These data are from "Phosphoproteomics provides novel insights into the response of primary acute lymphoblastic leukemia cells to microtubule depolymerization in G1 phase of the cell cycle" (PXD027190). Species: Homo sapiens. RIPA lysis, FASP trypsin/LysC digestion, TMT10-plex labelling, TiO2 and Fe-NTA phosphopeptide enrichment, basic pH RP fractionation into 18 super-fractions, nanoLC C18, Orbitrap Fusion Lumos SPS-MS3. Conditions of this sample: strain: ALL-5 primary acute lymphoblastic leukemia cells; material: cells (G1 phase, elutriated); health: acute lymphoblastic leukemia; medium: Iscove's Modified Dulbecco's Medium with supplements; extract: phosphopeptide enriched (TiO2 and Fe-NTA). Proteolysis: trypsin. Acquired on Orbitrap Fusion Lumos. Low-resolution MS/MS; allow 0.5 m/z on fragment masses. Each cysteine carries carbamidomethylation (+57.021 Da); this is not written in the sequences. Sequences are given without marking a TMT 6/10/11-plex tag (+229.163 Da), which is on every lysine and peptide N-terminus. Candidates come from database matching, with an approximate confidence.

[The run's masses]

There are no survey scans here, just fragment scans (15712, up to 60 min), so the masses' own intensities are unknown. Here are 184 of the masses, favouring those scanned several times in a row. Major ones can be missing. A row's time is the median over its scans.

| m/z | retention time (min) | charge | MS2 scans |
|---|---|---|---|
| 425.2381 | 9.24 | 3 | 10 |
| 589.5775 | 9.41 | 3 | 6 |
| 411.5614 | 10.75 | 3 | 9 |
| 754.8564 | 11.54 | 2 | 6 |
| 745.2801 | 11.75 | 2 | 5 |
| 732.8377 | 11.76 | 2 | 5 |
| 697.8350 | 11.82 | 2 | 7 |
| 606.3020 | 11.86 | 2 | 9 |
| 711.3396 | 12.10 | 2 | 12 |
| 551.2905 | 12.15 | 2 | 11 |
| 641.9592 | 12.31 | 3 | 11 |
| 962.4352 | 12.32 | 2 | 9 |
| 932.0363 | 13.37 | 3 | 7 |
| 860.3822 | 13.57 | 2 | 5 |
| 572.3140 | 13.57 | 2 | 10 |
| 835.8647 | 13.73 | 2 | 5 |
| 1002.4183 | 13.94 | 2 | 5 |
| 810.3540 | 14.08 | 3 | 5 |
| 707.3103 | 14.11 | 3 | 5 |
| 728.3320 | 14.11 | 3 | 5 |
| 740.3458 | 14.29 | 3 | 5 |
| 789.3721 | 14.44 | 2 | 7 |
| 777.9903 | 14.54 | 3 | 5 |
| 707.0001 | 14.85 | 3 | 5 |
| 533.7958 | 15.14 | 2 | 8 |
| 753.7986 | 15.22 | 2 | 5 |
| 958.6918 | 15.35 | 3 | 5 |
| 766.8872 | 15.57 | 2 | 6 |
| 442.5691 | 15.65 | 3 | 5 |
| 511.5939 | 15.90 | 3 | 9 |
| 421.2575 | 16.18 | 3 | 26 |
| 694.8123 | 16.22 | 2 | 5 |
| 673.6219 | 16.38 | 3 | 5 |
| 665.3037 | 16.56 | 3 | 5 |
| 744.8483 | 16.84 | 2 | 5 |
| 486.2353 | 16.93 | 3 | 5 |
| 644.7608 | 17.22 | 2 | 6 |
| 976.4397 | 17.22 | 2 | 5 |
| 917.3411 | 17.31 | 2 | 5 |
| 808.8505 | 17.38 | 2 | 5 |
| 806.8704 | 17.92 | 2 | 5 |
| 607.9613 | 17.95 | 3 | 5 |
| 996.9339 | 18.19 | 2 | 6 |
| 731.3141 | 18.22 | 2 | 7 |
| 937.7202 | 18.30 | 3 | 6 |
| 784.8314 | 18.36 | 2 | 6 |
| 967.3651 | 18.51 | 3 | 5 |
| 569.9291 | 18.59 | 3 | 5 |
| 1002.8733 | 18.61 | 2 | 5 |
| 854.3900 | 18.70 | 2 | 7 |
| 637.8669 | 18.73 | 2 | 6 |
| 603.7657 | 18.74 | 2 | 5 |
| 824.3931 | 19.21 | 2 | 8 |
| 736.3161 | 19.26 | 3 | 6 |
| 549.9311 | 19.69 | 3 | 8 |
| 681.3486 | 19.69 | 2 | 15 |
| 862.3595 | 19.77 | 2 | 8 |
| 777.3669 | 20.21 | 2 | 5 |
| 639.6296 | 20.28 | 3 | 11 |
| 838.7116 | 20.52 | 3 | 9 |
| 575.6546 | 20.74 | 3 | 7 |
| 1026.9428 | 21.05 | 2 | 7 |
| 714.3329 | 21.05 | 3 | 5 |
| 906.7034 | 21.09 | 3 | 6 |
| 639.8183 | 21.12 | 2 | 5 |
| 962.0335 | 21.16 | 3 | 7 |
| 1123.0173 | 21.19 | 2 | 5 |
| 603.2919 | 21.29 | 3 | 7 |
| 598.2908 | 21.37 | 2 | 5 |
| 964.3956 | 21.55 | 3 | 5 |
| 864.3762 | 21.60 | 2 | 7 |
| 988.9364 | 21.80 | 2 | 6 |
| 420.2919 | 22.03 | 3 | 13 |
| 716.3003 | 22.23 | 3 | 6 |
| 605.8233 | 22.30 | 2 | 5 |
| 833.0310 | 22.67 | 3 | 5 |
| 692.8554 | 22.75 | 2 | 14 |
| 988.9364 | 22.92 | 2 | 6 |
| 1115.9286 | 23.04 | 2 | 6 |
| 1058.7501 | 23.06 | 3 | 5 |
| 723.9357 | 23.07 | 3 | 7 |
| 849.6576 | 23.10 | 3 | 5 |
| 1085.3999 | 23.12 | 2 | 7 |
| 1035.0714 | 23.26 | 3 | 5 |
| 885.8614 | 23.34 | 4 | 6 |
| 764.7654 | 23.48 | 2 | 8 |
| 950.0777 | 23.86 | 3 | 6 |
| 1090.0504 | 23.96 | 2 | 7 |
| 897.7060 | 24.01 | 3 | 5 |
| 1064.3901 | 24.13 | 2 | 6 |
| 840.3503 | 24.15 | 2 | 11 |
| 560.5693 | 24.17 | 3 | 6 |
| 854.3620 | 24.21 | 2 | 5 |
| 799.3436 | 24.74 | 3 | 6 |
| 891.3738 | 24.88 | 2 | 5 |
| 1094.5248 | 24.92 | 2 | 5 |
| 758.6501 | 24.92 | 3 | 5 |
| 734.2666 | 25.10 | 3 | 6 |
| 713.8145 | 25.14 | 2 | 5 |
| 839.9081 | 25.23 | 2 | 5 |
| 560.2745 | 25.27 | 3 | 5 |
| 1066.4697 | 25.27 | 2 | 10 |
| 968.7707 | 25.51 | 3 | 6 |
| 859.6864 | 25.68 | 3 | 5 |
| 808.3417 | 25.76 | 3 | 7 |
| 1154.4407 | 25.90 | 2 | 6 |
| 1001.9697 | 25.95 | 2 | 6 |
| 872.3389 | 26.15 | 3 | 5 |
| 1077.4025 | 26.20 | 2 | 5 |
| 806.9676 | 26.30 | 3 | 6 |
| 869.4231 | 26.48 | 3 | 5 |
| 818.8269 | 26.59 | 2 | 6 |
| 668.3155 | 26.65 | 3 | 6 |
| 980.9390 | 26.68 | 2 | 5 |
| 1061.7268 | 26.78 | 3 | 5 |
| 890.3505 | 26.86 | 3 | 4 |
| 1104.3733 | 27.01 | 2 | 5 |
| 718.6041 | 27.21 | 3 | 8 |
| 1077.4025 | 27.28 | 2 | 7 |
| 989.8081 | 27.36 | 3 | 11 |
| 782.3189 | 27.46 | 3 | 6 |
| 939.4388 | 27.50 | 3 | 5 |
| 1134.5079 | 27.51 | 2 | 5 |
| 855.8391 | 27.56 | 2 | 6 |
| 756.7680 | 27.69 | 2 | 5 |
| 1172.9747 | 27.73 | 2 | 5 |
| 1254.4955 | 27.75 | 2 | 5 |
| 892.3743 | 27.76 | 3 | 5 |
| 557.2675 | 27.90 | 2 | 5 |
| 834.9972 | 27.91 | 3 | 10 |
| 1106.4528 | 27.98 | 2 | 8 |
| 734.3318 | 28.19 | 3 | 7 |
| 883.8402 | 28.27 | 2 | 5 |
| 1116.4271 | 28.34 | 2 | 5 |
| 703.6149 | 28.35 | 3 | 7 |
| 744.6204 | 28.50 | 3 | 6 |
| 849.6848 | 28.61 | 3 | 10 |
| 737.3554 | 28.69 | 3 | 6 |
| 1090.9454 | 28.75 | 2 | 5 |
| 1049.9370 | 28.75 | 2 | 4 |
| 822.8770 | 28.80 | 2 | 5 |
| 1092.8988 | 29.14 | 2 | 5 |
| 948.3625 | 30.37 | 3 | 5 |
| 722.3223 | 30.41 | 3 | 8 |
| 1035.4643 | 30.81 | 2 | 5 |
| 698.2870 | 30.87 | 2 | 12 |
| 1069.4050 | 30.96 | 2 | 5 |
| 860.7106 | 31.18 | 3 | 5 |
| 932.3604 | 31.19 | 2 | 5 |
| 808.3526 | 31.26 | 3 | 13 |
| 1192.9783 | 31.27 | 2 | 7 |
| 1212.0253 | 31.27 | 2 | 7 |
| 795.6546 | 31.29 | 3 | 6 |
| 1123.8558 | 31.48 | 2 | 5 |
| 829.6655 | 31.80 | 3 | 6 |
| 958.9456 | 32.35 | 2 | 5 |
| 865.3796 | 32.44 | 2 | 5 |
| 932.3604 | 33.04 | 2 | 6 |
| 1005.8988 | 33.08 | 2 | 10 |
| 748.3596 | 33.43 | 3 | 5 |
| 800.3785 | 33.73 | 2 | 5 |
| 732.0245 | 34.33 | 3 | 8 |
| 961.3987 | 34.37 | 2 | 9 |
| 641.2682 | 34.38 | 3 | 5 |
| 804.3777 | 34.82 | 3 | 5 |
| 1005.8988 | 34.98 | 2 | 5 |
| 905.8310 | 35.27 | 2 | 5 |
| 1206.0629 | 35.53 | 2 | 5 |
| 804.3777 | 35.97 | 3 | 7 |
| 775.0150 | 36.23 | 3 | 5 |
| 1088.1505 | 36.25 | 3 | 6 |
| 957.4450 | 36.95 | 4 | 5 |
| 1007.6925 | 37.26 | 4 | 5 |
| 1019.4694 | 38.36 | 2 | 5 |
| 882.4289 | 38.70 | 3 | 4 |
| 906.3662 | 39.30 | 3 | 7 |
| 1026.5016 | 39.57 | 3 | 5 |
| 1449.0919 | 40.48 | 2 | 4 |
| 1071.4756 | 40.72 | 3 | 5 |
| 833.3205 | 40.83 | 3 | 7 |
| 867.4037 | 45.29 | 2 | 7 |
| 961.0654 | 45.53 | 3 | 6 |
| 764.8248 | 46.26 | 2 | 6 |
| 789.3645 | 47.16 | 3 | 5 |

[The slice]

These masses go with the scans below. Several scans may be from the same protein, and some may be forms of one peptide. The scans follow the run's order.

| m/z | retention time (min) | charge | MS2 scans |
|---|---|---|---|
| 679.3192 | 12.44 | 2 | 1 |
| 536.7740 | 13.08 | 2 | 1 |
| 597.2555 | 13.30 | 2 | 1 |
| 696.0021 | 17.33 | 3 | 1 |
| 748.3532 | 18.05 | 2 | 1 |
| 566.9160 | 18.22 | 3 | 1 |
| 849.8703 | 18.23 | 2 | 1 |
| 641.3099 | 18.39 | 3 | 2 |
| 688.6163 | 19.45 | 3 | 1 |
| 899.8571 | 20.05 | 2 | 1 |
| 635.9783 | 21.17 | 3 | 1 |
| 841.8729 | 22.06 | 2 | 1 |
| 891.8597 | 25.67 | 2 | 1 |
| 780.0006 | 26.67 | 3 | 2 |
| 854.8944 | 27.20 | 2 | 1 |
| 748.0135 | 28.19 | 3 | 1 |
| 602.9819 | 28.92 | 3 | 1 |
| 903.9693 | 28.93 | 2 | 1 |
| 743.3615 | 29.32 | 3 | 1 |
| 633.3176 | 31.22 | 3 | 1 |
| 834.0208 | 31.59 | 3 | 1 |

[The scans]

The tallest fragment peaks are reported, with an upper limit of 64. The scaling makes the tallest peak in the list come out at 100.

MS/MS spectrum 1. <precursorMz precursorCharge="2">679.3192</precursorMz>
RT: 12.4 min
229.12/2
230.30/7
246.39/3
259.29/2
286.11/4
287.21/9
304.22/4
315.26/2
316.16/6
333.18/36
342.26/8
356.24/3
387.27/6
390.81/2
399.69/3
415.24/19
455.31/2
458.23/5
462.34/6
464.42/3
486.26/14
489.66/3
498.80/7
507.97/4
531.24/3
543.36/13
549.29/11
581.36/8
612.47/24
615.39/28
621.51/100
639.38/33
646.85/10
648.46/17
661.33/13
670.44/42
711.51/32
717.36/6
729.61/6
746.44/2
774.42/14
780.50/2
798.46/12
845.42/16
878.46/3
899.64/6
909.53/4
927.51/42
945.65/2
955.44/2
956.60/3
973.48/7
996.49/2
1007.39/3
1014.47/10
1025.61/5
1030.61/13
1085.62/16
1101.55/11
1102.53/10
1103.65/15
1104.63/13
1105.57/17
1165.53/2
Ions assigned: 333.18 y_3 +SAR; 462.34 y_4 +E; 549.29 y_5 +S; 648.46 y_6 +V; 287.21 b_1 +G; 415.24 b_2 +Q; 486.26 b_3 +A; 543.36 b_4 +G; 229.12 y_2-NH3; 315.26 y_3-H2O; 316.16 y_3-NH3; 531.24 y_5-H2O; 717.36 y_7-H3PO4; 774.42 y_8-H3PO4; 845.42 y_9-H3PO4; 973.48 y_10-H3PO4; 612.47 b_5-H3PO4; 711.51 b_6-H3PO4; 798.46 b_7-H3PO4; 878.46 b_7-H2O; 927.51 b_8-H3PO4; 1007.39 b_8-H2O; 1014.47 b_9-H3PO4; 1085.62 b_10-H3PO4; 1165.53 b_10-H2O; 259.29 a_1; 387.27 a_2; 458.23 a_3; 670.44 parent-H2O++
Best hit: GQAGS[Phospho]VSESAR
Certainty: firm, 98%
Next best: none in contention
Protein: Frizzled-6 (FZD6, O60353)

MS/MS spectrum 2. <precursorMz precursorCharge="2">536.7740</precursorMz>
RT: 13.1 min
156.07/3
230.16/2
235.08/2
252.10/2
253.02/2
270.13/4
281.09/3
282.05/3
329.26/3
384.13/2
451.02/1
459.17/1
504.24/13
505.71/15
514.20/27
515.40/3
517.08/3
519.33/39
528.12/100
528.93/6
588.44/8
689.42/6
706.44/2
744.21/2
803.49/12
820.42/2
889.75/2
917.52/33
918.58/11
Ions assigned: 156.07 y_1 +H; 270.13 y_2 +N; 384.13 y_3 +N; 329.26 b_1 +V; 588.44 b_3 +CV; 689.42 b_4 +T; 803.49 b_5 +N; 917.52 b_6 +N; 252.10 y_2-H2O; 528.12 parent-H2O++; 918.58 b_6 isotope
Best hit: VCVTNNH
Certainty: firm, 99%
Next best: none in contention
Protein: NEDD4-binding protein 2-like 2 (N4BP2L2, Q92802)

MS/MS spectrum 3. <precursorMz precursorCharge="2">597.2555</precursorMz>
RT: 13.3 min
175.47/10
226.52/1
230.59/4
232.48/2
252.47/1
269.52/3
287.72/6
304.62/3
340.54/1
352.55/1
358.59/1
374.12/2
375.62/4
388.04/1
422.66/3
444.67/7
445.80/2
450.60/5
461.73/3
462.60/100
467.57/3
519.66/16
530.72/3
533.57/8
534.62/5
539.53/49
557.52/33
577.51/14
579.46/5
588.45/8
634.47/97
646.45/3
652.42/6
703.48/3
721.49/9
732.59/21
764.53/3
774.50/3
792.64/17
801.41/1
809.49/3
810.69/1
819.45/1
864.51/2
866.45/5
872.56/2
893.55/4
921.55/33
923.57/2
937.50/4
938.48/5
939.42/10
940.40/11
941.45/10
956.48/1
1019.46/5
Ions assigned: 175.47 y_1 +R; 304.62 y_2 +E; 375.62 y_3 +A; 462.60 y_4 +S; 577.51 y_5 +D; 450.60 b_2 +GY; 732.59 b_4 +S[Phospho]D; 646.45 y_6-H3PO4; 809.49 y_7-H3PO4; 519.66 b_3-H3PO4; 634.47 b_4-H3PO4; 721.49 b_5-H3PO4; 792.64 b_6-H3PO4; 872.56 b_6-H2O; 921.55 b_7-H3PO4; 422.66 a_2; 588.45 parent-H2O++; 810.69 y_7-H3PO4 isotope
Best hit: GYS[Phospho]DSAER
Certainty: firm, 98%
Next best: none in contention
Protein: 3',5'-cyclic-AMP phosphodiesterase 4A (PDE4A, P27815)

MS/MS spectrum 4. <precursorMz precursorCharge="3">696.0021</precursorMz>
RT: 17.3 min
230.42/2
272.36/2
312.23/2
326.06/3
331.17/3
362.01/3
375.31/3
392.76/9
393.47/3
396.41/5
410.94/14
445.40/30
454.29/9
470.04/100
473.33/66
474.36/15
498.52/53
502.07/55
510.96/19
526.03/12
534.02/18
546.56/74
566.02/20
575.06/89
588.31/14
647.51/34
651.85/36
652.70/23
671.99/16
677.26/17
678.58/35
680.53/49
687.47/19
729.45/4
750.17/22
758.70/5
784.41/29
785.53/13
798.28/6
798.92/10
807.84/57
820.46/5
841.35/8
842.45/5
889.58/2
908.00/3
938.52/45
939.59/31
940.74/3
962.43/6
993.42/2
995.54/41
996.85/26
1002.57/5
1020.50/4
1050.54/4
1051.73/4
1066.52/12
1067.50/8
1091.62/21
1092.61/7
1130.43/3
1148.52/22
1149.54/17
Ions assigned: 473.33 y_4; 588.31 y_5 +D; 687.47 y_6 +V; 784.41 y_7 +P; 392.76 y_7++; 841.35 y_8 +G; 938.52 y_9 +P; 470.04 y_9++; 995.54 y_10 +G; 498.52 y_10++; 1066.52 y_11 +A; 534.02 y_11++; 454.29 b_2 +SH; 375.31 b_4++ +S[Phospho]Q; 820.46 b_5 +A; 410.94 b_5++; 1020.50 b_7 +SL; 510.96 b_7++; 1091.62 b_8 +A; 546.56 b_8++; 1148.52 b_9 +G; 575.06 b_9++; 651.85 b_11++ +PG; 750.17 b_13++ +PV; 807.84 b_14++ +D; 362.01 b_5-H3PO4++; 1002.57 b_7-H2O; 1050.54 b_9-H3PO4; 526.03 b_9-H3PO4++; 566.02 b_9-H2O++; 758.70 b_14-H3PO4++; 474.36 y_4 isotope; 785.53 y_7 isotope; 842.45 y_8 isotope; 939.59 y_9 isotope; 1067.50 y_11 isotope; 1092.61 b_8 isotope; 1149.54 b_9 isotope
Best hit: SHS[Phospho]QASLAGPGPVDPSNR
Certainty: fair, 75%
Next best: S[Phospho]HSQASLAGPGPVDPSNR - speculative, 20%
The site of the modification is ambiguous.
Protein: Cingulin (CGN, Q9P2M7)

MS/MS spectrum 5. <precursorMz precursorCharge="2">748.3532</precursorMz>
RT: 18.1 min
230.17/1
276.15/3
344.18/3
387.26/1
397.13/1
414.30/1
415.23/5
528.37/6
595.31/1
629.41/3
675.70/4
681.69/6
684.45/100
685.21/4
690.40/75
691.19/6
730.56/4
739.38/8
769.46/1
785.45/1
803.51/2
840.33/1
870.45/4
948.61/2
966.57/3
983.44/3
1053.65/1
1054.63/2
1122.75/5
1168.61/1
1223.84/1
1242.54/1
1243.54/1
Ions assigned: 276.15 y_2 +TR; 344.18 b_1 +N; 415.23 b_2 +A; 528.37 b_3 +I; 629.41 b_4 +T; 803.51 b_6 +SS; 966.57 b_7 +Y; 1053.65 b_8 +S; 595.31 y_5-H3PO4; 769.46 y_7-H3PO4; 870.45 y_8-H3PO4; 983.44 y_9-H3PO4; 1054.63 y_10-H3PO4; 785.45 b_6-H2O; 948.61 b_7-H2O; 1122.75 b_9-H3PO4; 387.26 a_2; 739.38 parent-H2O++
Best hit: NAITSSYSS[Phospho]TR
Certainty: good, 85%
Next best: NAITSSYS[Phospho]STR - speculative, 10%
The site of the modification is ambiguous.
Protein: Nuclear envelope pore membrane protein POM 121 (POM121, Q96HA1) (or a close relative)

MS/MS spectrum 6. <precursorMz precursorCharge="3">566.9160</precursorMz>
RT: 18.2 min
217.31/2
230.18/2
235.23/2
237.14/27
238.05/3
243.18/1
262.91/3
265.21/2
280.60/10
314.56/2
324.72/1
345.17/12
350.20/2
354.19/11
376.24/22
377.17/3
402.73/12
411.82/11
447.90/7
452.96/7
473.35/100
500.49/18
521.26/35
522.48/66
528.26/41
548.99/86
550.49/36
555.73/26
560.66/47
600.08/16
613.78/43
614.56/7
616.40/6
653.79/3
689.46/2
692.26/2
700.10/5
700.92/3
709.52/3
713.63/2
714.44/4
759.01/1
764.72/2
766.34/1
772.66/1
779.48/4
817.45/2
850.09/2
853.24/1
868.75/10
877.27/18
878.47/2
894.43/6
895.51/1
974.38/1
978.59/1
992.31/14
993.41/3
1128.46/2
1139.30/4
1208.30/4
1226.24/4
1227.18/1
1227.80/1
Ions assigned: 376.24 y_1 +K; 473.35 y_2 +P; 237.14 y_2++; 280.60 y_3++ +S; 354.19 y_4++ +M[Oxidation]; 411.82 y_5++ +D; 550.49 y_7++ +DY; 877.27 b_5; 992.31 b_6 +D; 1139.30 b_7 +M[Oxidation]; 1226.24 b_8 +S; 613.78 b_8++; 402.73 y_5-H2O++; 894.43 b_6-H3PO4; 447.90 b_6-H3PO4++; 521.26 b_7-H3PO4++; 1128.46 b_8-H3PO4; 1208.30 b_8-H2O; 377.17 y_1 isotope; 895.51 b_6-H3PO4 isotope; 993.41 b_6 isotope; 1227.18 b_8 isotope
Best hit: SDS[Phospho]DYDM[Oxidation]SPK
Certainty: fair, 65%
Next best: S[Phospho]DSDYDM[Oxidation]SPK - speculative, 35%
The site of the modification is ambiguous.
Protein: 3',5'-cyclic-AMP phosphodiesterase 4A (PDE4A, P27815)

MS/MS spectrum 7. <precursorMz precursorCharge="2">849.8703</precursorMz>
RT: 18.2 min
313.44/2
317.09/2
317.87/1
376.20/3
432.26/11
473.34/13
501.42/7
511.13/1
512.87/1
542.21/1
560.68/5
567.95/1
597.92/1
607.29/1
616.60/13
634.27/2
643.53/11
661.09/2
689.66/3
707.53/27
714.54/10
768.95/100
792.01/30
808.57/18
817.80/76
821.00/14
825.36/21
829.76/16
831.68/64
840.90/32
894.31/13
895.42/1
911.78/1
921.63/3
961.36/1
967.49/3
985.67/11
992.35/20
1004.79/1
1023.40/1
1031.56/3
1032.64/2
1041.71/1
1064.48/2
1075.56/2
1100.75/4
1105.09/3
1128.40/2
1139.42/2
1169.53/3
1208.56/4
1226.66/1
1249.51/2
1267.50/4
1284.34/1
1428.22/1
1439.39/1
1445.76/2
Ions assigned: 376.20 y_1 +K; 473.34 y_2 +P; 560.68 y_3 +S; 707.53 y_4 +M[Oxidation]; 985.67 y_6 +YD; 1100.75 y_7 +D; 1267.50 y_8 +S[Phospho]; 634.27 y_8++; 432.26 b_2 +SD; 714.54 b_4 +S[Phospho]D; 992.35 b_6 +YD; 689.66 y_4-H2O; 967.49 y_6-H2O; 1169.53 y_8-H3PO4; 501.42 b_3-H3PO4; 616.60 b_4-H3PO4; 894.31 b_6-H3PO4; 1128.40 b_8-H3PO4; 1208.56 b_8-H2O; 840.90 parent-H2O++; 895.42 b_6-H3PO4 isotope
Best hit: SDS[Phospho]DYDM[Oxidation]SPK
Certainty: firm, 99%
Next best: none in contention
Protein: 3',5'-cyclic-AMP phosphodiesterase 4A (PDE4A, P27815)

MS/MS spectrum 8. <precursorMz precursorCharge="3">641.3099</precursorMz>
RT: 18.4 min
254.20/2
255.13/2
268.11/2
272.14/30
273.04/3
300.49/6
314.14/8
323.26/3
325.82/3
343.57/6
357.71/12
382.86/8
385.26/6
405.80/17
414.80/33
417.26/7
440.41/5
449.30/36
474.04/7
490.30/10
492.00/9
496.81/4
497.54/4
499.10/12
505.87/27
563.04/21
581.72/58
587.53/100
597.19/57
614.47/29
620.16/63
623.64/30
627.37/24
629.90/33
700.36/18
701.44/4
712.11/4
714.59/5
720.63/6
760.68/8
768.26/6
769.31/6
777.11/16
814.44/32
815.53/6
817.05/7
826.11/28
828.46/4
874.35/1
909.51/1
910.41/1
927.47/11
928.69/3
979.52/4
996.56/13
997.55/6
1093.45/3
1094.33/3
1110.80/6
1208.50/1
Ions assigned: 272.14 y_2 +PR; 385.26 y_3 +I; 700.36 y_6 +NSN; 814.44 y_7 +N; 927.47 y_8 +L; 1208.50 y_10 +NS[Phospho]; 490.30 b_2 +LM[Oxidation]; 627.37 b_3 +H; 314.14 b_3++; 357.71 b_4++ +S; 828.46 b_5 +N; 414.80 b_5++; 826.11 b_12++; 254.20 y_2-H2O; 255.13 y_2-NH3; 909.51 y_8-H2O; 996.56 y_9-H3PO4; 405.80 b_5-H2O++; 449.30 b_6-H3PO4++; 505.87 b_7-H3PO4++; 563.04 b_8-H3PO4++; 620.16 b_9-H3PO4++; 720.63 b_11-H3PO4++; 777.11 b_12-H3PO4++; 499.10 y_9-H3PO4++ or y_4; 701.44 y_6 isotope; 815.53 y_7 isotope; 997.55 y_9-H3PO4 isotope
Best hit: LM[Oxidation]HSNS[Phospho]LNNSNIPR
Certainty: firm, 99%
Next best: none in contention
Protein: 3',5'-cyclic-AMP phosphodiesterase 4A (PDE4A, P27815)

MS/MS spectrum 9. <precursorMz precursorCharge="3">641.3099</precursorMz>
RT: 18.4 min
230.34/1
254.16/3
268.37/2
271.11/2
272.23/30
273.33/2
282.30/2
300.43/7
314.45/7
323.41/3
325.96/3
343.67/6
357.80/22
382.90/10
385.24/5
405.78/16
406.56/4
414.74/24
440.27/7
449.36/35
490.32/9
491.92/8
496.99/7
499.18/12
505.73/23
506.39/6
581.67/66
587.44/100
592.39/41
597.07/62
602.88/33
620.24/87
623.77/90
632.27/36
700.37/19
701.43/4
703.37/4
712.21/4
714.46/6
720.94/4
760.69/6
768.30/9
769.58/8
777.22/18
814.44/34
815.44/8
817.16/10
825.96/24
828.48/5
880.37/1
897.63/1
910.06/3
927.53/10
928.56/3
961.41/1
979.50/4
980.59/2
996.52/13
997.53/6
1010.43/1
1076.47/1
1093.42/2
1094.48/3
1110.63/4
The same precursor as scan 8 and at about the same time. Recurring here: that scan's b_4++, b_5, b_5++, y_2, y_3, y_6, y_7 and y_8.
Ions assigned: 272.23 y_2 +PR; 385.24 y_3 +I; 700.37 y_6 +NSN; 814.44 y_7 +N; 927.53 y_8 +L; 1094.48 y_9 +S[Phospho]; 490.32 b_2 +LM[Oxidation]; 314.45 b_3++ +H; 714.46 b_4 +S; 357.80 b_4++; 828.48 b_5 +N; 414.74 b_5++; 769.58 b_11++; 254.16 y_2-H2O; 996.52 y_9-H3PO4; 1110.63 y_10-H3PO4; 449.36 b_6-H3PO4++; 505.73 b_7-H3PO4++; 602.88 b_8-H2O++; 620.24 b_9-H3PO4++; 703.37 b_10-H2O++; 777.22 b_12-H3PO4++; 817.16 b_12-H2O++; 499.18 y_4 or y_9-H3PO4++; 701.43 y_6 isotope; 815.44 y_7 isotope; 928.56 y_8 isotope; 997.53 y_9-H3PO4 isotope
Best hit: LM[Oxidation]HSNS[Phospho]LNNSNIPR
Certainty: firm, 99%
Next best: none in contention
Protein: 3',5'-cyclic-AMP phosphodiesterase 4A (PDE4A, P27815)

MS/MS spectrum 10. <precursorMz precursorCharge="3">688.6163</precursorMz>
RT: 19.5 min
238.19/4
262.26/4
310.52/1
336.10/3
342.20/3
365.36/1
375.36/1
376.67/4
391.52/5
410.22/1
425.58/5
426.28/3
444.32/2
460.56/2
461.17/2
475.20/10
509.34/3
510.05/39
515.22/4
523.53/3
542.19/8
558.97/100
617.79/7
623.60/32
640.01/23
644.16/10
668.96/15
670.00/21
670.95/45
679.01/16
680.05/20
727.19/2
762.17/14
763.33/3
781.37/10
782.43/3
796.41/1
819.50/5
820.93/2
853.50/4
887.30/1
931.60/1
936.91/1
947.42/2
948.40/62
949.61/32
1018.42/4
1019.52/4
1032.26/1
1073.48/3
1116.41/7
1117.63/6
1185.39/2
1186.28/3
Ions assigned: 262.26 y_2 +SR; 542.19 y_4 +S[Phospho]I; 781.37 y_7 +PAA; 1019.52 y_9 +AS[Phospho]; 623.60 y_11++ +EP; 819.50 b_5; 444.32 y_4-H3PO4; 515.22 y_5-H3PO4; 342.20 y_7-H3PO4++; 461.17 y_9-H3PO4++; 1018.42 y_10-H3PO4; 1185.39 b_9-H3PO4; 510.05 y_9++ or y_10-H3PO4++; 558.97 y_10++ or b_8++; 762.17 b_4 or b_12++; 948.40 y_8 or b_6; 782.43 y_7 isotope
Best hit: EQDCGEPAS[Phospho]PAAS[Phospho]ISR
Certainty: good, 85%
Next best: EQDCGEPAS[Phospho]PAASIS[Phospho]R - speculative, 10%
The site of the modification is ambiguous.
Protein: Frizzled-6 (FZD6, O60353)

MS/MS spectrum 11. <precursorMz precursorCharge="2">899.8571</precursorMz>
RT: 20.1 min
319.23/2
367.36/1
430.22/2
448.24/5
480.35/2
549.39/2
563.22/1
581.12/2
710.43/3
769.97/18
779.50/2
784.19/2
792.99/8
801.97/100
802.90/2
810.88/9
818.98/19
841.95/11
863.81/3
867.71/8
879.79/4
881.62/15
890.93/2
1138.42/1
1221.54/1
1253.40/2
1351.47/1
Ions assigned: 319.23 y_3 +SGR; 448.24 y_4 +E; 563.22 y_5 +D; 710.43 y_6 +F; 367.36 b_1 +H; 480.35 b_2 +L; 1351.47 b_8; 430.22 y_4-H2O; 779.50 y_7-H3PO4; 1221.54 y_10-H3PO4; 549.39 b_3-H3PO4; 1138.42 b_7-H3PO4; 1253.40 b_8-H3PO4; 890.93 parent-H2O++
Best hit: HLS[Phospho]M[Oxidation]QS[Phospho]FDESGR
Certainty: good, 90%
Next best: none in contention
Protein: Ninein (NIN, Q8N4C6)

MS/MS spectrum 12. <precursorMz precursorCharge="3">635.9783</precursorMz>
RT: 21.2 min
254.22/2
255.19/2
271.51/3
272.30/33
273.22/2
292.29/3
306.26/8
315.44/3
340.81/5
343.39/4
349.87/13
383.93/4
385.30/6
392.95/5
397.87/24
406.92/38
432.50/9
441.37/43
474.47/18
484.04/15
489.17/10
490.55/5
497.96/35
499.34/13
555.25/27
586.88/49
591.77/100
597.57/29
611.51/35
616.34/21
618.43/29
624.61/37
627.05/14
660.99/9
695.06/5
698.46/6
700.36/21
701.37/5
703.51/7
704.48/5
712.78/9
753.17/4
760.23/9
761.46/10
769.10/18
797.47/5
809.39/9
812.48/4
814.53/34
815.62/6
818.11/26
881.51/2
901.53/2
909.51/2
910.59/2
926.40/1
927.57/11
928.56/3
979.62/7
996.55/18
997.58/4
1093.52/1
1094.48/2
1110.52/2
Relative to scan 8, the neutral mass is about 15.99 Da lighter. Shared peaks include that scan's y_2, y_3, y_6, y_7 and y_8. Moved by the same mass, divided by the ion's charge: scan 8's b_2 to 474.47, b_3 to 611.51, b_3++ to 306.26, b_4++ to 349.87, b_5 to 812.48.
Ions assigned: 272.30 y_2 +PR; 385.30 y_3 +I; 499.34 y_4 +N; 700.36 y_6 +NS; 814.53 y_7 +N; 927.57 y_8 +L; 1094.48 y_9 +S[Phospho]; 343.39 b_1 +L; 474.47 b_2 +M; 611.51 b_3 +H; 306.26 b_3++; 698.46 b_4 +S; 349.87 b_4++; 812.48 b_5 +N; 406.92 b_5++; 979.62 b_6 +S[Phospho]; 490.55 b_6++; 660.99 b_9++ +LNN; 761.46 b_11++ +SN; 818.11 b_12++ +I; 255.19 y_2-NH3; 797.47 y_7-NH3; 910.59 y_8-NH3; 996.55 y_9-H3PO4; 881.51 b_6-H3PO4; 441.37 b_6-H3PO4++; 497.96 b_7-H3PO4++; 555.25 b_8-H3PO4++; 712.78 b_11-H3PO4++; 769.10 b_12-H3PO4++; 315.44 a_1; 701.37 y_6 isotope; 815.62 y_7 isotope; 928.56 y_8 isotope; 997.58 y_9-H3PO4 isotope
Best hit: LMHSNS[Phospho]LNNSNIPR
Certainty: good, 95%
Next best: none in contention
Protein: 3',5'-cyclic-AMP phosphodiesterase 4A (PDE4A, P27815)

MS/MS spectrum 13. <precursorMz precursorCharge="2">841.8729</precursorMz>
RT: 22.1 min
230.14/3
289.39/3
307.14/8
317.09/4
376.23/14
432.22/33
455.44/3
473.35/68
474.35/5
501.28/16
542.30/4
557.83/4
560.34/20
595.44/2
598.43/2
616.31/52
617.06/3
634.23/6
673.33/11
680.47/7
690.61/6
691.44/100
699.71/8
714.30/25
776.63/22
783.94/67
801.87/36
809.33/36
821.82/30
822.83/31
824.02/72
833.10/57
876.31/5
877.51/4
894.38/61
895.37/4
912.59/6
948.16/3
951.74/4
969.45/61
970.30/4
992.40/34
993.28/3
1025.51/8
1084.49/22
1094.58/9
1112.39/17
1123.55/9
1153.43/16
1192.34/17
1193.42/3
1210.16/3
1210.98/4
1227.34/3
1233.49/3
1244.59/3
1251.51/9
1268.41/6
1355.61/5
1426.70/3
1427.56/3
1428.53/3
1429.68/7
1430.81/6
Against scan 7, the neutral mass is about 15.99 Da lighter. Recurring here: scan 7's b_2, b_4, b_6, y_1, y_2 and y_3. Shifted by that mass: that scan's y_4 to 691.44, y_6 to 969.45, y_7 to 1084.49, y_8 to 1251.51.
Ions assigned: 376.23 y_1 +K; 473.35 y_2 +P; 560.34 y_3 +S; 691.44 y_4 +M; 969.45 y_6 +YD; 1084.49 y_7 +D; 1251.51 y_8 +S[Phospho]; 317.09 b_1 +S; 432.22 b_2 +D; 714.30 b_4 +S[Phospho]D; 992.40 b_6 +YD; 1123.55 b_7 +M; 542.30 y_3-H2O; 673.33 y_4-H2O; 1153.43 y_8-H3PO4; 1233.49 y_8-H2O; 501.28 b_3-H3PO4; 616.31 b_4-H3PO4; 894.38 b_6-H3PO4; 1025.51 b_7-H3PO4; 1112.39 b_8-H3PO4; 1192.34 b_8-H2O; 833.10 parent-H2O++; 474.35 y_2 isotope; 895.37 b_6-H3PO4 isotope; 970.30 y_6 isotope; 993.28 b_6 isotope
Best hit: SDS[Phospho]DYDMSPK
Certainty: firm, 99%
Next best: none in contention
Protein: 3',5'-cyclic-AMP phosphodiesterase 4A (PDE4A, P27815)

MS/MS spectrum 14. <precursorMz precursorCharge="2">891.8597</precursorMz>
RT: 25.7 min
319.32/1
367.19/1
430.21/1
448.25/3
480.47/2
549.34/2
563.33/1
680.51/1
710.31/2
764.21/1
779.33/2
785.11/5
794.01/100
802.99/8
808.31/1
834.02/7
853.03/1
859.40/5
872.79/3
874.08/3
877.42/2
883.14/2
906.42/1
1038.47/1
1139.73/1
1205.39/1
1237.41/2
Ions assigned: 448.25 y_4; 480.47 b_2 +HL; 779.33 y_7-H3PO4; 859.40 y_7-H2O; 1038.47 y_9-H3PO4; 1205.39 y_10-H3PO4; 549.34 b_3-H3PO4; 680.51 b_4-H3PO4; 1237.41 b_8-H3PO4
Best hit: HLS[Phospho]MQS[Phospho]FDESGR
Certainty: good, 90%
Next best: none in contention
Protein: Ninein (NIN, Q8N4C6)

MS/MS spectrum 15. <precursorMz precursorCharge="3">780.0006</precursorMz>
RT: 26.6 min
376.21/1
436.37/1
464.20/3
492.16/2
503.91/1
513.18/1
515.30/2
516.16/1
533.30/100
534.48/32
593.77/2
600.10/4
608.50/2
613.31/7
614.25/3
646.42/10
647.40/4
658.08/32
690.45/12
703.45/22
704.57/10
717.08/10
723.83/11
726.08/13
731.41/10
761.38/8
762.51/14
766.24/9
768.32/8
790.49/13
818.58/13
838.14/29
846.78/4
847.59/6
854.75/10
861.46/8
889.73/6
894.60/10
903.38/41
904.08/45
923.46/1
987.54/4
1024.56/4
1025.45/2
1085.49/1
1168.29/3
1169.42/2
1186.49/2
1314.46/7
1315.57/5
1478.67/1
Ions assigned: 533.30 y_5; 646.42 y_6 +I; 703.45 y_7 +G; 790.49 y_8 +S; 861.46 y_9 +A; 1024.56 y_10 +Y; 1085.49 b_7; 1186.49 b_8 +T; 593.77 b_8++; 1314.46 b_10 +GA; 658.08 b_10++; 818.58 b_13++ +YAS; 846.78 b_14++ +G; 903.38 b_15++ +I; 987.54 b_7-H3PO4; 690.45 b_11-H3PO4++; 726.08 b_12-H3PO4++; 838.14 b_14-H2O++; 854.75 b_15-H3PO4++; 894.60 b_15-H2O++; 766.24 b_12-H2O++ or b_12-NH3++; 534.48 y_5 isotope; 647.40 y_6 isotope; 704.57 y_7 isotope; 1025.45 y_10 isotope; 1315.57 b_10 isotope
Best hit: SS[Phospho]SM[Oxidation]S[Phospho]SLTGAYASGIPSSSR
Certainty: speculative, 10%
Next best: SSSM[Oxidation]S[Phospho]S[Phospho]LTGAYASGIPSSSR - speculative, 10%; SS[Phospho]SM[Oxidation]SS[Phospho]LTGAYASGIPSSSR - speculative, 10%; SSS[Phospho]M[Oxidation]S[Phospho]SLTGAYASGIPSSSR - speculative, 10%; none of these - tentative, 60%
The site of the modification is ambiguous.
Protein: Nuclear envelope pore membrane protein POM 121 (POM121, Q96HA1), if the peptide is right

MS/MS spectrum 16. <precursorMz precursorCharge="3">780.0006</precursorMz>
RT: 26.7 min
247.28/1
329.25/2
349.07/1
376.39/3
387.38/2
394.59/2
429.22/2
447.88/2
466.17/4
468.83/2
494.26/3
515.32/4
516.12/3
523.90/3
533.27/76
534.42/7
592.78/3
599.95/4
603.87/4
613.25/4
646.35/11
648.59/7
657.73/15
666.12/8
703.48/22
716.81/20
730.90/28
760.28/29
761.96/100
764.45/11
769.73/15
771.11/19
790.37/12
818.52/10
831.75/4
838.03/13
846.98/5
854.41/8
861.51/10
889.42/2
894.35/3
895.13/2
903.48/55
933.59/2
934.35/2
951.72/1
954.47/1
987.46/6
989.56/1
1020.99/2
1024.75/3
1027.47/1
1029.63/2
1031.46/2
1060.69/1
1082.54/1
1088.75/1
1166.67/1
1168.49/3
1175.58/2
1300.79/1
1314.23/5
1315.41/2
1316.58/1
Ions assigned: 533.27 y_5; 646.35 y_6 +I; 703.48 y_7 +G; 790.37 y_8 +S; 861.51 y_9 +A; 771.11 y_16++; 657.73 b_10++; 818.52 b_13++ +YAS; 846.98 b_14++ +G; 903.48 b_15++ +I; 515.32 y_5-H2O; 761.96 y_16-H2O++; 466.17 b_2-H3PO4; 987.46 b_7-H3PO4; 1168.49 b_8-H2O; 769.73 b_13-H3PO4++; 838.03 b_14-H2O++; 854.41 b_15-H3PO4++; 894.35 b_15-H2O++; 534.42 y_5 isotope
Best hit: S[Phospho]S[Phospho]SM[Oxidation]SSLTGAYASGIPSSSR
Certainty: speculative, 20%
Next best: SS[Phospho]SM[Oxidation]SS[Phospho]LTGAYASGIPSSSR - speculative, 10%; SSSM[Oxidation]S[Phospho]S[Phospho]LTGAYASGIPSSSR - speculative, 10%; SS[Phospho]SM[Oxidation]S[Phospho]SLTGAYASGIPSSSR - speculative, 10%; none of these - tentative, 50%
The site of the modification is ambiguous.
Protein: Nuclear envelope pore membrane protein POM 121 (POM121, Q96HA1), if the peptide is right

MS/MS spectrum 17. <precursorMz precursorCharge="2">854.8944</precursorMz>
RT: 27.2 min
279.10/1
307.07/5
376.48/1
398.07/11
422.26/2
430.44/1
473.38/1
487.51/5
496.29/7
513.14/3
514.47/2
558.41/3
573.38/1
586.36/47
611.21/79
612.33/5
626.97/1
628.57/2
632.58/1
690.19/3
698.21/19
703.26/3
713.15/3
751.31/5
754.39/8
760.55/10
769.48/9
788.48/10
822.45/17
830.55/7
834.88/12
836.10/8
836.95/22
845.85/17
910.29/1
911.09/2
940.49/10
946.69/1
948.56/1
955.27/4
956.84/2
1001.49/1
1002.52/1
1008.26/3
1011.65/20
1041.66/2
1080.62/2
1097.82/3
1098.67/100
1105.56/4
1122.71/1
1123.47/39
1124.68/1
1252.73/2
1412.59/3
Ions assigned: 611.21 y_5; 698.21 y_6 +S; 769.48 y_7 +A; 955.27 y_9 +GE; 1123.47 y_11 +PA; 487.51 b_3 +SLG; 586.36 b_4 +V; 754.39 b_6 +PA; 940.49 b_8 +GE; 1011.65 b_9 +A; 1098.67 b_10 +S; 1252.73 b_12 +PG; 1412.59 b_13 +C; 496.29 y_4-H2O; 513.14 y_5-H3PO4; 751.31 y_7-H2O; 1008.26 y_10-H2O; 1105.56 y_11-H2O; 1080.62 b_10-H2O; 558.41 a_4; 845.85 parent-H2O++; 612.33 y_5 isotope
Best hit: SLGVPAGEASPGCT[Phospho]P
Certainty: firm, 99%
Next best: none in contention
Protein: Copine-7 (CPNE7, Q9UBL6)

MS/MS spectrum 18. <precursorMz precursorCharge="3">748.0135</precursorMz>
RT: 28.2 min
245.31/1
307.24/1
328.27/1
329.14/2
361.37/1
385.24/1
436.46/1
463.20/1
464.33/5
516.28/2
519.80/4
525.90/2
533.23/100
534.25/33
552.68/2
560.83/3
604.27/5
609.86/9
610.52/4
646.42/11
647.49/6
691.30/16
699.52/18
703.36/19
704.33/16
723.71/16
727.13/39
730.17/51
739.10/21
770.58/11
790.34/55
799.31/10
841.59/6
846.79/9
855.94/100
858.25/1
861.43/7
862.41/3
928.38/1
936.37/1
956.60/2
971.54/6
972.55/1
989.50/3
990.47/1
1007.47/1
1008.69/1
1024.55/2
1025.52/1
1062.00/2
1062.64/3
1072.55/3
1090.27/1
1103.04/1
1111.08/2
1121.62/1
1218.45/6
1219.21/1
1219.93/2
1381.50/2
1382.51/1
Ions assigned: 533.23 y_5; 646.42 y_6 +I; 703.36 y_7 +G; 790.34 y_8 +S; 861.43 y_9 +A; 1024.55 y_10 +Y; 989.50 b_7; 1218.45 b_10 +TGA; 609.86 b_10++; 727.13 b_12++ +YA; 770.58 b_13++ +S; 799.31 b_14++ +G; 516.28 y_5-NH3; 604.27 b_4-H2O; 1072.55 b_8-H2O; 560.83 b_10-H3PO4++; 691.30 b_11++ or b_5-H2O; 846.79 b_15-H2O++ or b_15-NH3++; 534.25 y_5 isotope; 647.49 y_6 isotope; 862.41 y_9 isotope; 990.47 b_7 isotope; 1025.52 y_10 isotope
Best hit: SSSMSS[Phospho]LTGAYASGIPSSSR
Certainty: tentative, 40%
Next best: SSSMS[Phospho]SLTGAYASGIPSSSR - speculative, 20%; SSS[Phospho]MSSLTGAYASGIPSSSR - speculative, 10%; SS[Phospho]SMSSLTGAYASGIPSSSR - speculative, 10%; none of these - speculative, 20%
The site of the modification is ambiguous.
Protein: Nuclear envelope pore membrane protein POM 121 (POM121, Q96HA1)

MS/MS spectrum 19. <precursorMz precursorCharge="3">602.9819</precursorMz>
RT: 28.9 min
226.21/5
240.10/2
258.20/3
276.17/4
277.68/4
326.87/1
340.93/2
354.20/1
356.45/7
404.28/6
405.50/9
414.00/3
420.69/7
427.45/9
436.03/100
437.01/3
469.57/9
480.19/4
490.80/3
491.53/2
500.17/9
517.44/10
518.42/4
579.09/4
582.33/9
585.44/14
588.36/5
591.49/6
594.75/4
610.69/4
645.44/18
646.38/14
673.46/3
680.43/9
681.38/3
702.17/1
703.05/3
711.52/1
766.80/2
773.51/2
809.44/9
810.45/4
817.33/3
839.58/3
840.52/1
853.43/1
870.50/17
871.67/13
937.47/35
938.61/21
Ions assigned: 276.17 y_2 +TR; 404.28 y_3 +Q; 517.44 y_4 +L; 588.36 y_5 +A; 645.44 y_6 +G; 773.51 y_7 +Q; 870.50 y_8 +P; 436.03 y_8++; 500.17 y_9++ +Q; 680.43 b_4; 809.44 b_5 +E; 405.50 b_5++; 937.47 b_6 +Q; 258.20 y_2-H2O; 711.52 b_5-H3PO4; 839.58 b_6-H3PO4; 518.42 y_4 isotope; 681.38 b_4 isotope; 810.45 b_5 isotope; 840.52 b_6-H3PO4 isotope; 938.61 b_6 isotope
Best hit: LS[Phospho]GLEQPQGALQTR
Certainty: firm, 99%
Next best: none in contention
Protein: WD repeat-containing protein 74 (WDR74, Q6RFH5)

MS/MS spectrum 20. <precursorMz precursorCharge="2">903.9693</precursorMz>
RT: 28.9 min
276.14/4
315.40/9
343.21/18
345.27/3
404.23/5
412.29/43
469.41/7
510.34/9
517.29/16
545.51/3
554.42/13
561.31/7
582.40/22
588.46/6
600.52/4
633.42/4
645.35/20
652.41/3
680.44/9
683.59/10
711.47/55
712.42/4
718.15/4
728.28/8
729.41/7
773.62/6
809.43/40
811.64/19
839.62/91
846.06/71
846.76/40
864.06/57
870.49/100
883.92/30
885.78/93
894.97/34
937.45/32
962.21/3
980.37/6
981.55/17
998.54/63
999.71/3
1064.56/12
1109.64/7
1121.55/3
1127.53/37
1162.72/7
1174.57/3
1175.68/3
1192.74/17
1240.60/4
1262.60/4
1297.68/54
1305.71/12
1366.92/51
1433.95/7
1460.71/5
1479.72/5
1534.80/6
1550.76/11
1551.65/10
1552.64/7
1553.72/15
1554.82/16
Same neutral mass as scan 19, in a different charge state and at about the same time. Recurring here: that scan's b_5, b_6, y_2, y_3, y_4, y_5, y_6 and y_8.
Ions assigned: 276.14 y_2 +TR; 404.23 y_3 +Q; 517.29 y_4 +L; 588.46 y_5 +A; 645.35 y_6 +G; 870.49 y_8 +PQ; 998.54 y_9 +Q; 1127.53 y_10 +E; 1240.60 y_11 +L; 1297.68 y_12 +G; 343.21 b_1 +L; 510.34 b_2 +S[Phospho]; 680.44 b_4 +GL; 809.43 b_5 +E; 937.45 b_6 +Q; 1162.72 b_8 +PQ; 981.55 y_9-NH3; 1109.64 y_10-H2O; 412.29 b_2-H3PO4; 469.41 b_3-H3PO4; 582.40 b_4-H3PO4; 711.47 b_5-H3PO4; 1064.56 b_8-H3PO4; 1121.55 b_9-H3PO4; 1192.74 b_10-H3PO4; 1305.71 b_11-H3PO4; 1433.95 b_12-H3PO4; 1534.80 b_13-H3PO4; 652.41 a_4; 1262.60 a_10; 894.97 parent-H2O++; 712.42 b_5-H3PO4 isotope; 999.71 y_9 isotope
Best hit: LS[Phospho]GLEQPQGALQTR
Certainty: firm, 99%
Next best: none in contention
Protein: WD repeat-containing protein 74 (WDR74, Q6RFH5)

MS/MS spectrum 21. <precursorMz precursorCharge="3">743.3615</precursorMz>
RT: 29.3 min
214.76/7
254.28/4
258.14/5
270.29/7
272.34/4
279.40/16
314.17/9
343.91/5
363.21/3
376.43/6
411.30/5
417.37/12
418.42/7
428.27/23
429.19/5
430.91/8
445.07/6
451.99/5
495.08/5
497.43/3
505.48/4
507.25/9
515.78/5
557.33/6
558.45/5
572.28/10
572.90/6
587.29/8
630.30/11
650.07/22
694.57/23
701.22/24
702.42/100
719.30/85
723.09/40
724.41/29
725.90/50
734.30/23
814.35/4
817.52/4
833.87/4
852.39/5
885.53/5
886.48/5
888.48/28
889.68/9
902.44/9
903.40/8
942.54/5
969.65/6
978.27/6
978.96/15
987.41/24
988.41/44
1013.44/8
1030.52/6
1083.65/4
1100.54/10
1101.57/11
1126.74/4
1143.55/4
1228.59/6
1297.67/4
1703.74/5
Ions assigned: 428.27 y_3 +PRR; 214.76 y_3++; 557.33 y_4 +E; 279.40 y_4++; 417.37 y_6++ +FE; 885.53 y_13++; 587.29 b_3 +QTQ; 702.42 b_4 +D; 888.48 b_5 +W; 987.41 b_6 +V; 1100.54 b_7 +L; 1228.59 b_8 +Q; 314.17 y_2-NH3; 411.30 y_3-NH3; 902.44 y_7-H3PO4; 451.99 y_7-H3PO4++; 1030.52 y_8-H3PO4; 515.78 y_8-H3PO4++; 1143.55 y_9-H3PO4; 572.28 y_9-H3PO4++; 1083.65 b_7-NH3; 1297.67 b_9-H3PO4; 723.09 b_10-H3PO4++; 852.39 b_12-H3PO4++; 978.96 b_14-H3PO4++; 429.19 y_3 isotope
Best hit: QTQDWVLQS[Phospho]FEEPRR
Certainty: firm, 99%
Next best: none in contention
Protein: Cingulin (CGN, Q9P2M7)

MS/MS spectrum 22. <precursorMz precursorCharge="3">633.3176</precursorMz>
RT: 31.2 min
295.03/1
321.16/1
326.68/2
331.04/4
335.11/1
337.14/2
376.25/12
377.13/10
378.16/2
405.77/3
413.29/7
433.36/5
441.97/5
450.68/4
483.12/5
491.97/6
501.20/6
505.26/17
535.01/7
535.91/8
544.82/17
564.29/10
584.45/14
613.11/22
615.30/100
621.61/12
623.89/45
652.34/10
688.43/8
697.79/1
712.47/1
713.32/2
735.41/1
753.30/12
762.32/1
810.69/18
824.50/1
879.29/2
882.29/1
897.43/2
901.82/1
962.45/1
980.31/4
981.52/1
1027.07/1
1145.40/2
Ions assigned: 376.25 y_1 +K; 505.26 y_2 +E; 652.34 y_3 +M[Oxidation]; 753.30 y_4 +T; 501.20 y_6++ +TF; 544.82 y_7++ +S; 405.77 b_5++; 897.43 b_6 +S; 1145.40 b_8 +TF; 623.89 b_9++ +T; 535.91 y_7-H2O++; 413.29 b_2-H2O; 564.29 b_8-H2O++; 688.43 b_10-H2O++; 713.32 b_11-H3PO4++
Best hit: SNS[Phospho]LVSTFTM[Oxidation]EK
Certainty: fair, 65%
Next best: S[Phospho]NSLVSTFTM[Oxidation]EK - speculative, 35%
The site of the modification is ambiguous.
Protein: Pleckstrin homology domain-containing family A member 1 (PLEKHA1, Q9HB21)

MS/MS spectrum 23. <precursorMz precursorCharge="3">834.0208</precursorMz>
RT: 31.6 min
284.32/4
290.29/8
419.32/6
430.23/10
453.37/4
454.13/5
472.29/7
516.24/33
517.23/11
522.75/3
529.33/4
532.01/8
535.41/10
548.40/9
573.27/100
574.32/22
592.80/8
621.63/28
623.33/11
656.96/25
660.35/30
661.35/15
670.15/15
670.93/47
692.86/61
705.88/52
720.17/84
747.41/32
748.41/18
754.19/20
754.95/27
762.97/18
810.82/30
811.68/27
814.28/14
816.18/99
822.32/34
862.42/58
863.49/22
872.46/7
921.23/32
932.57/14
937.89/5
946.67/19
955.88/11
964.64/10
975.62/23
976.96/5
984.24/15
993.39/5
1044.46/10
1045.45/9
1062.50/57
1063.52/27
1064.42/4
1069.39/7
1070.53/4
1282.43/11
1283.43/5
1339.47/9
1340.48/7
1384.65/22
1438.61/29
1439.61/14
Ions assigned: 290.29 y_2 +DR; 419.32 y_3 +E; 516.24 y_4 +P; 573.27 y_5 +G; 660.35 y_6 +S; 747.41 y_7 +S; 862.42 y_8 +D; 975.62 y_9 +L; 1062.50 y_10 +S; 532.01 y_10++; 430.23 b_2 +TV; 1282.43 b_8; 1339.47 b_9 +G; 1438.61 b_10 +V; 720.17 b_10++; 921.23 b_14++; 964.64 b_15++ +S; 1044.46 y_10-H2O; 522.75 y_10-H2O++; 1069.39 b_7-H3PO4; 535.41 b_7-H3PO4++; 670.93 b_10-H3PO4++; 810.82 b_12-H2O++; 984.24 b_16-H2O++; 517.23 y_4 isotope; 574.32 y_5 isotope; 661.35 y_6 isotope; 748.41 y_7 isotope; 863.49 y_8 isotope; 1063.52 y_10 isotope; 1070.53 b_7-H3PO4 isotope; 1283.43 b_8 isotope; 1340.48 b_9 isotope; 1439.61 b_10 isotope
Best hit: TVS[Phospho]QQS[Phospho]FDGVSLDSSGPEDR
Certainty: good, 90%
Next best: none in contention
Protein: Bridge-like lipid transfer protein family member 3A (BLTP3A, Q6BDS2)

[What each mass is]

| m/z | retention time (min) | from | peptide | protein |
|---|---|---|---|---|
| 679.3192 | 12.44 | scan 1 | GQAGS[Phospho]VSESAR | FZD6 |
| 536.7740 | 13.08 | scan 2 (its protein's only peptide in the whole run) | VCVTNNH | N4BP2L2 (rests on one peptide) |
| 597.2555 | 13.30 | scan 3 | GYS[Phospho]DSAER | PDE4A |
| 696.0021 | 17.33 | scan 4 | SHS[Phospho]QASLAGPGPVDPSNR (site uncertain) | CGN |
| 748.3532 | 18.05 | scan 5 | NAITSSYSS[Phospho]TR (site uncertain) | POM121 (or a close relative) |
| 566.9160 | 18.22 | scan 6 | SDS[Phospho]DYDM[Oxidation]SPK (site uncertain) | PDE4A |
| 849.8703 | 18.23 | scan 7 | SDS[Phospho]DYDM[Oxidation]SPK | PDE4A |
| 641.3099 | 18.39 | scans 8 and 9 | LM[Oxidation]HSNS[Phospho]LNNSNIPR | PDE4A |
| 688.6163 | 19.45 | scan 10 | EQDCGEPAS[Phospho]PAAS[Phospho]ISR (site uncertain) | FZD6 |
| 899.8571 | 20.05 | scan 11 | HLS[Phospho]M[Oxidation]QS[Phospho]FDESGR | NIN |
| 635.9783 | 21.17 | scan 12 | LMHSNS[Phospho]LNNSNIPR | PDE4A |
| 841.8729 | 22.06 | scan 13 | SDS[Phospho]DYDMSPK | PDE4A |
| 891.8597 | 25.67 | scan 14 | HLS[Phospho]MQS[Phospho]FDESGR | NIN |
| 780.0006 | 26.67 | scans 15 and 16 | S[Phospho]S[Phospho]SM[Oxidation]SSLTGAYASGIPSSSR (only a guess) | POM121, if the peptide is right |
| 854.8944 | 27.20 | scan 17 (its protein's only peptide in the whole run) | SLGVPAGEASPGCT[Phospho]P | CPNE7 (rests on one peptide) |
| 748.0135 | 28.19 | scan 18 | SSSMSS[Phospho]LTGAYASGIPSSSR (site uncertain) | POM121 |
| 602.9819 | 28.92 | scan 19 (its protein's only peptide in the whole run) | LS[Phospho]GLEQPQGALQTR | WDR74 (rests on one peptide) |
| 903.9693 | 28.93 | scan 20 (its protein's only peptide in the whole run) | LS[Phospho]GLEQPQGALQTR | WDR74 (rests on one peptide) |
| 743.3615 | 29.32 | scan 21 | QTQDWVLQS[Phospho]FEEPRR | CGN |
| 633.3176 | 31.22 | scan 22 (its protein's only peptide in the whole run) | SNS[Phospho]LVSTFTM[Oxidation]EK (site uncertain) | PLEKHA1 (rests on one peptide) |
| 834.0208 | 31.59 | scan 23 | TVS[Phospho]QQS[Phospho]FDGVSLDSSGPEDR | BLTP3A |

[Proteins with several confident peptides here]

- Scans 1 and 10: 2 peptides of Frizzled-6 (FZD6, O60353). These scans cover residues 612-627 and 637-647 of its 706 residues.
- Scans 3, 6, 7, 8, 9, 12 and 13: 3 peptides of 3',5'-cyclic-AMP phosphodiesterase 4A (PDE4A, P27815). These scans cover residues 47-54, 150-159 and 341-354 of its 886 residues.
- Scans 4 and 21: 2 peptides of Cingulin (CGN, Q9P2M7). These scans cover residues 135-152 and 268-282 of its 1203 residues.
- Scans 5 and 18: 2 peptides of Nuclear envelope pore membrane protein POM 121 (POM121, Q96HA1). These scans cover residues 391-421 of its 1249 residues. 1 of the peptides could also come from a close relative. Scans 15 and 16 may belong here too.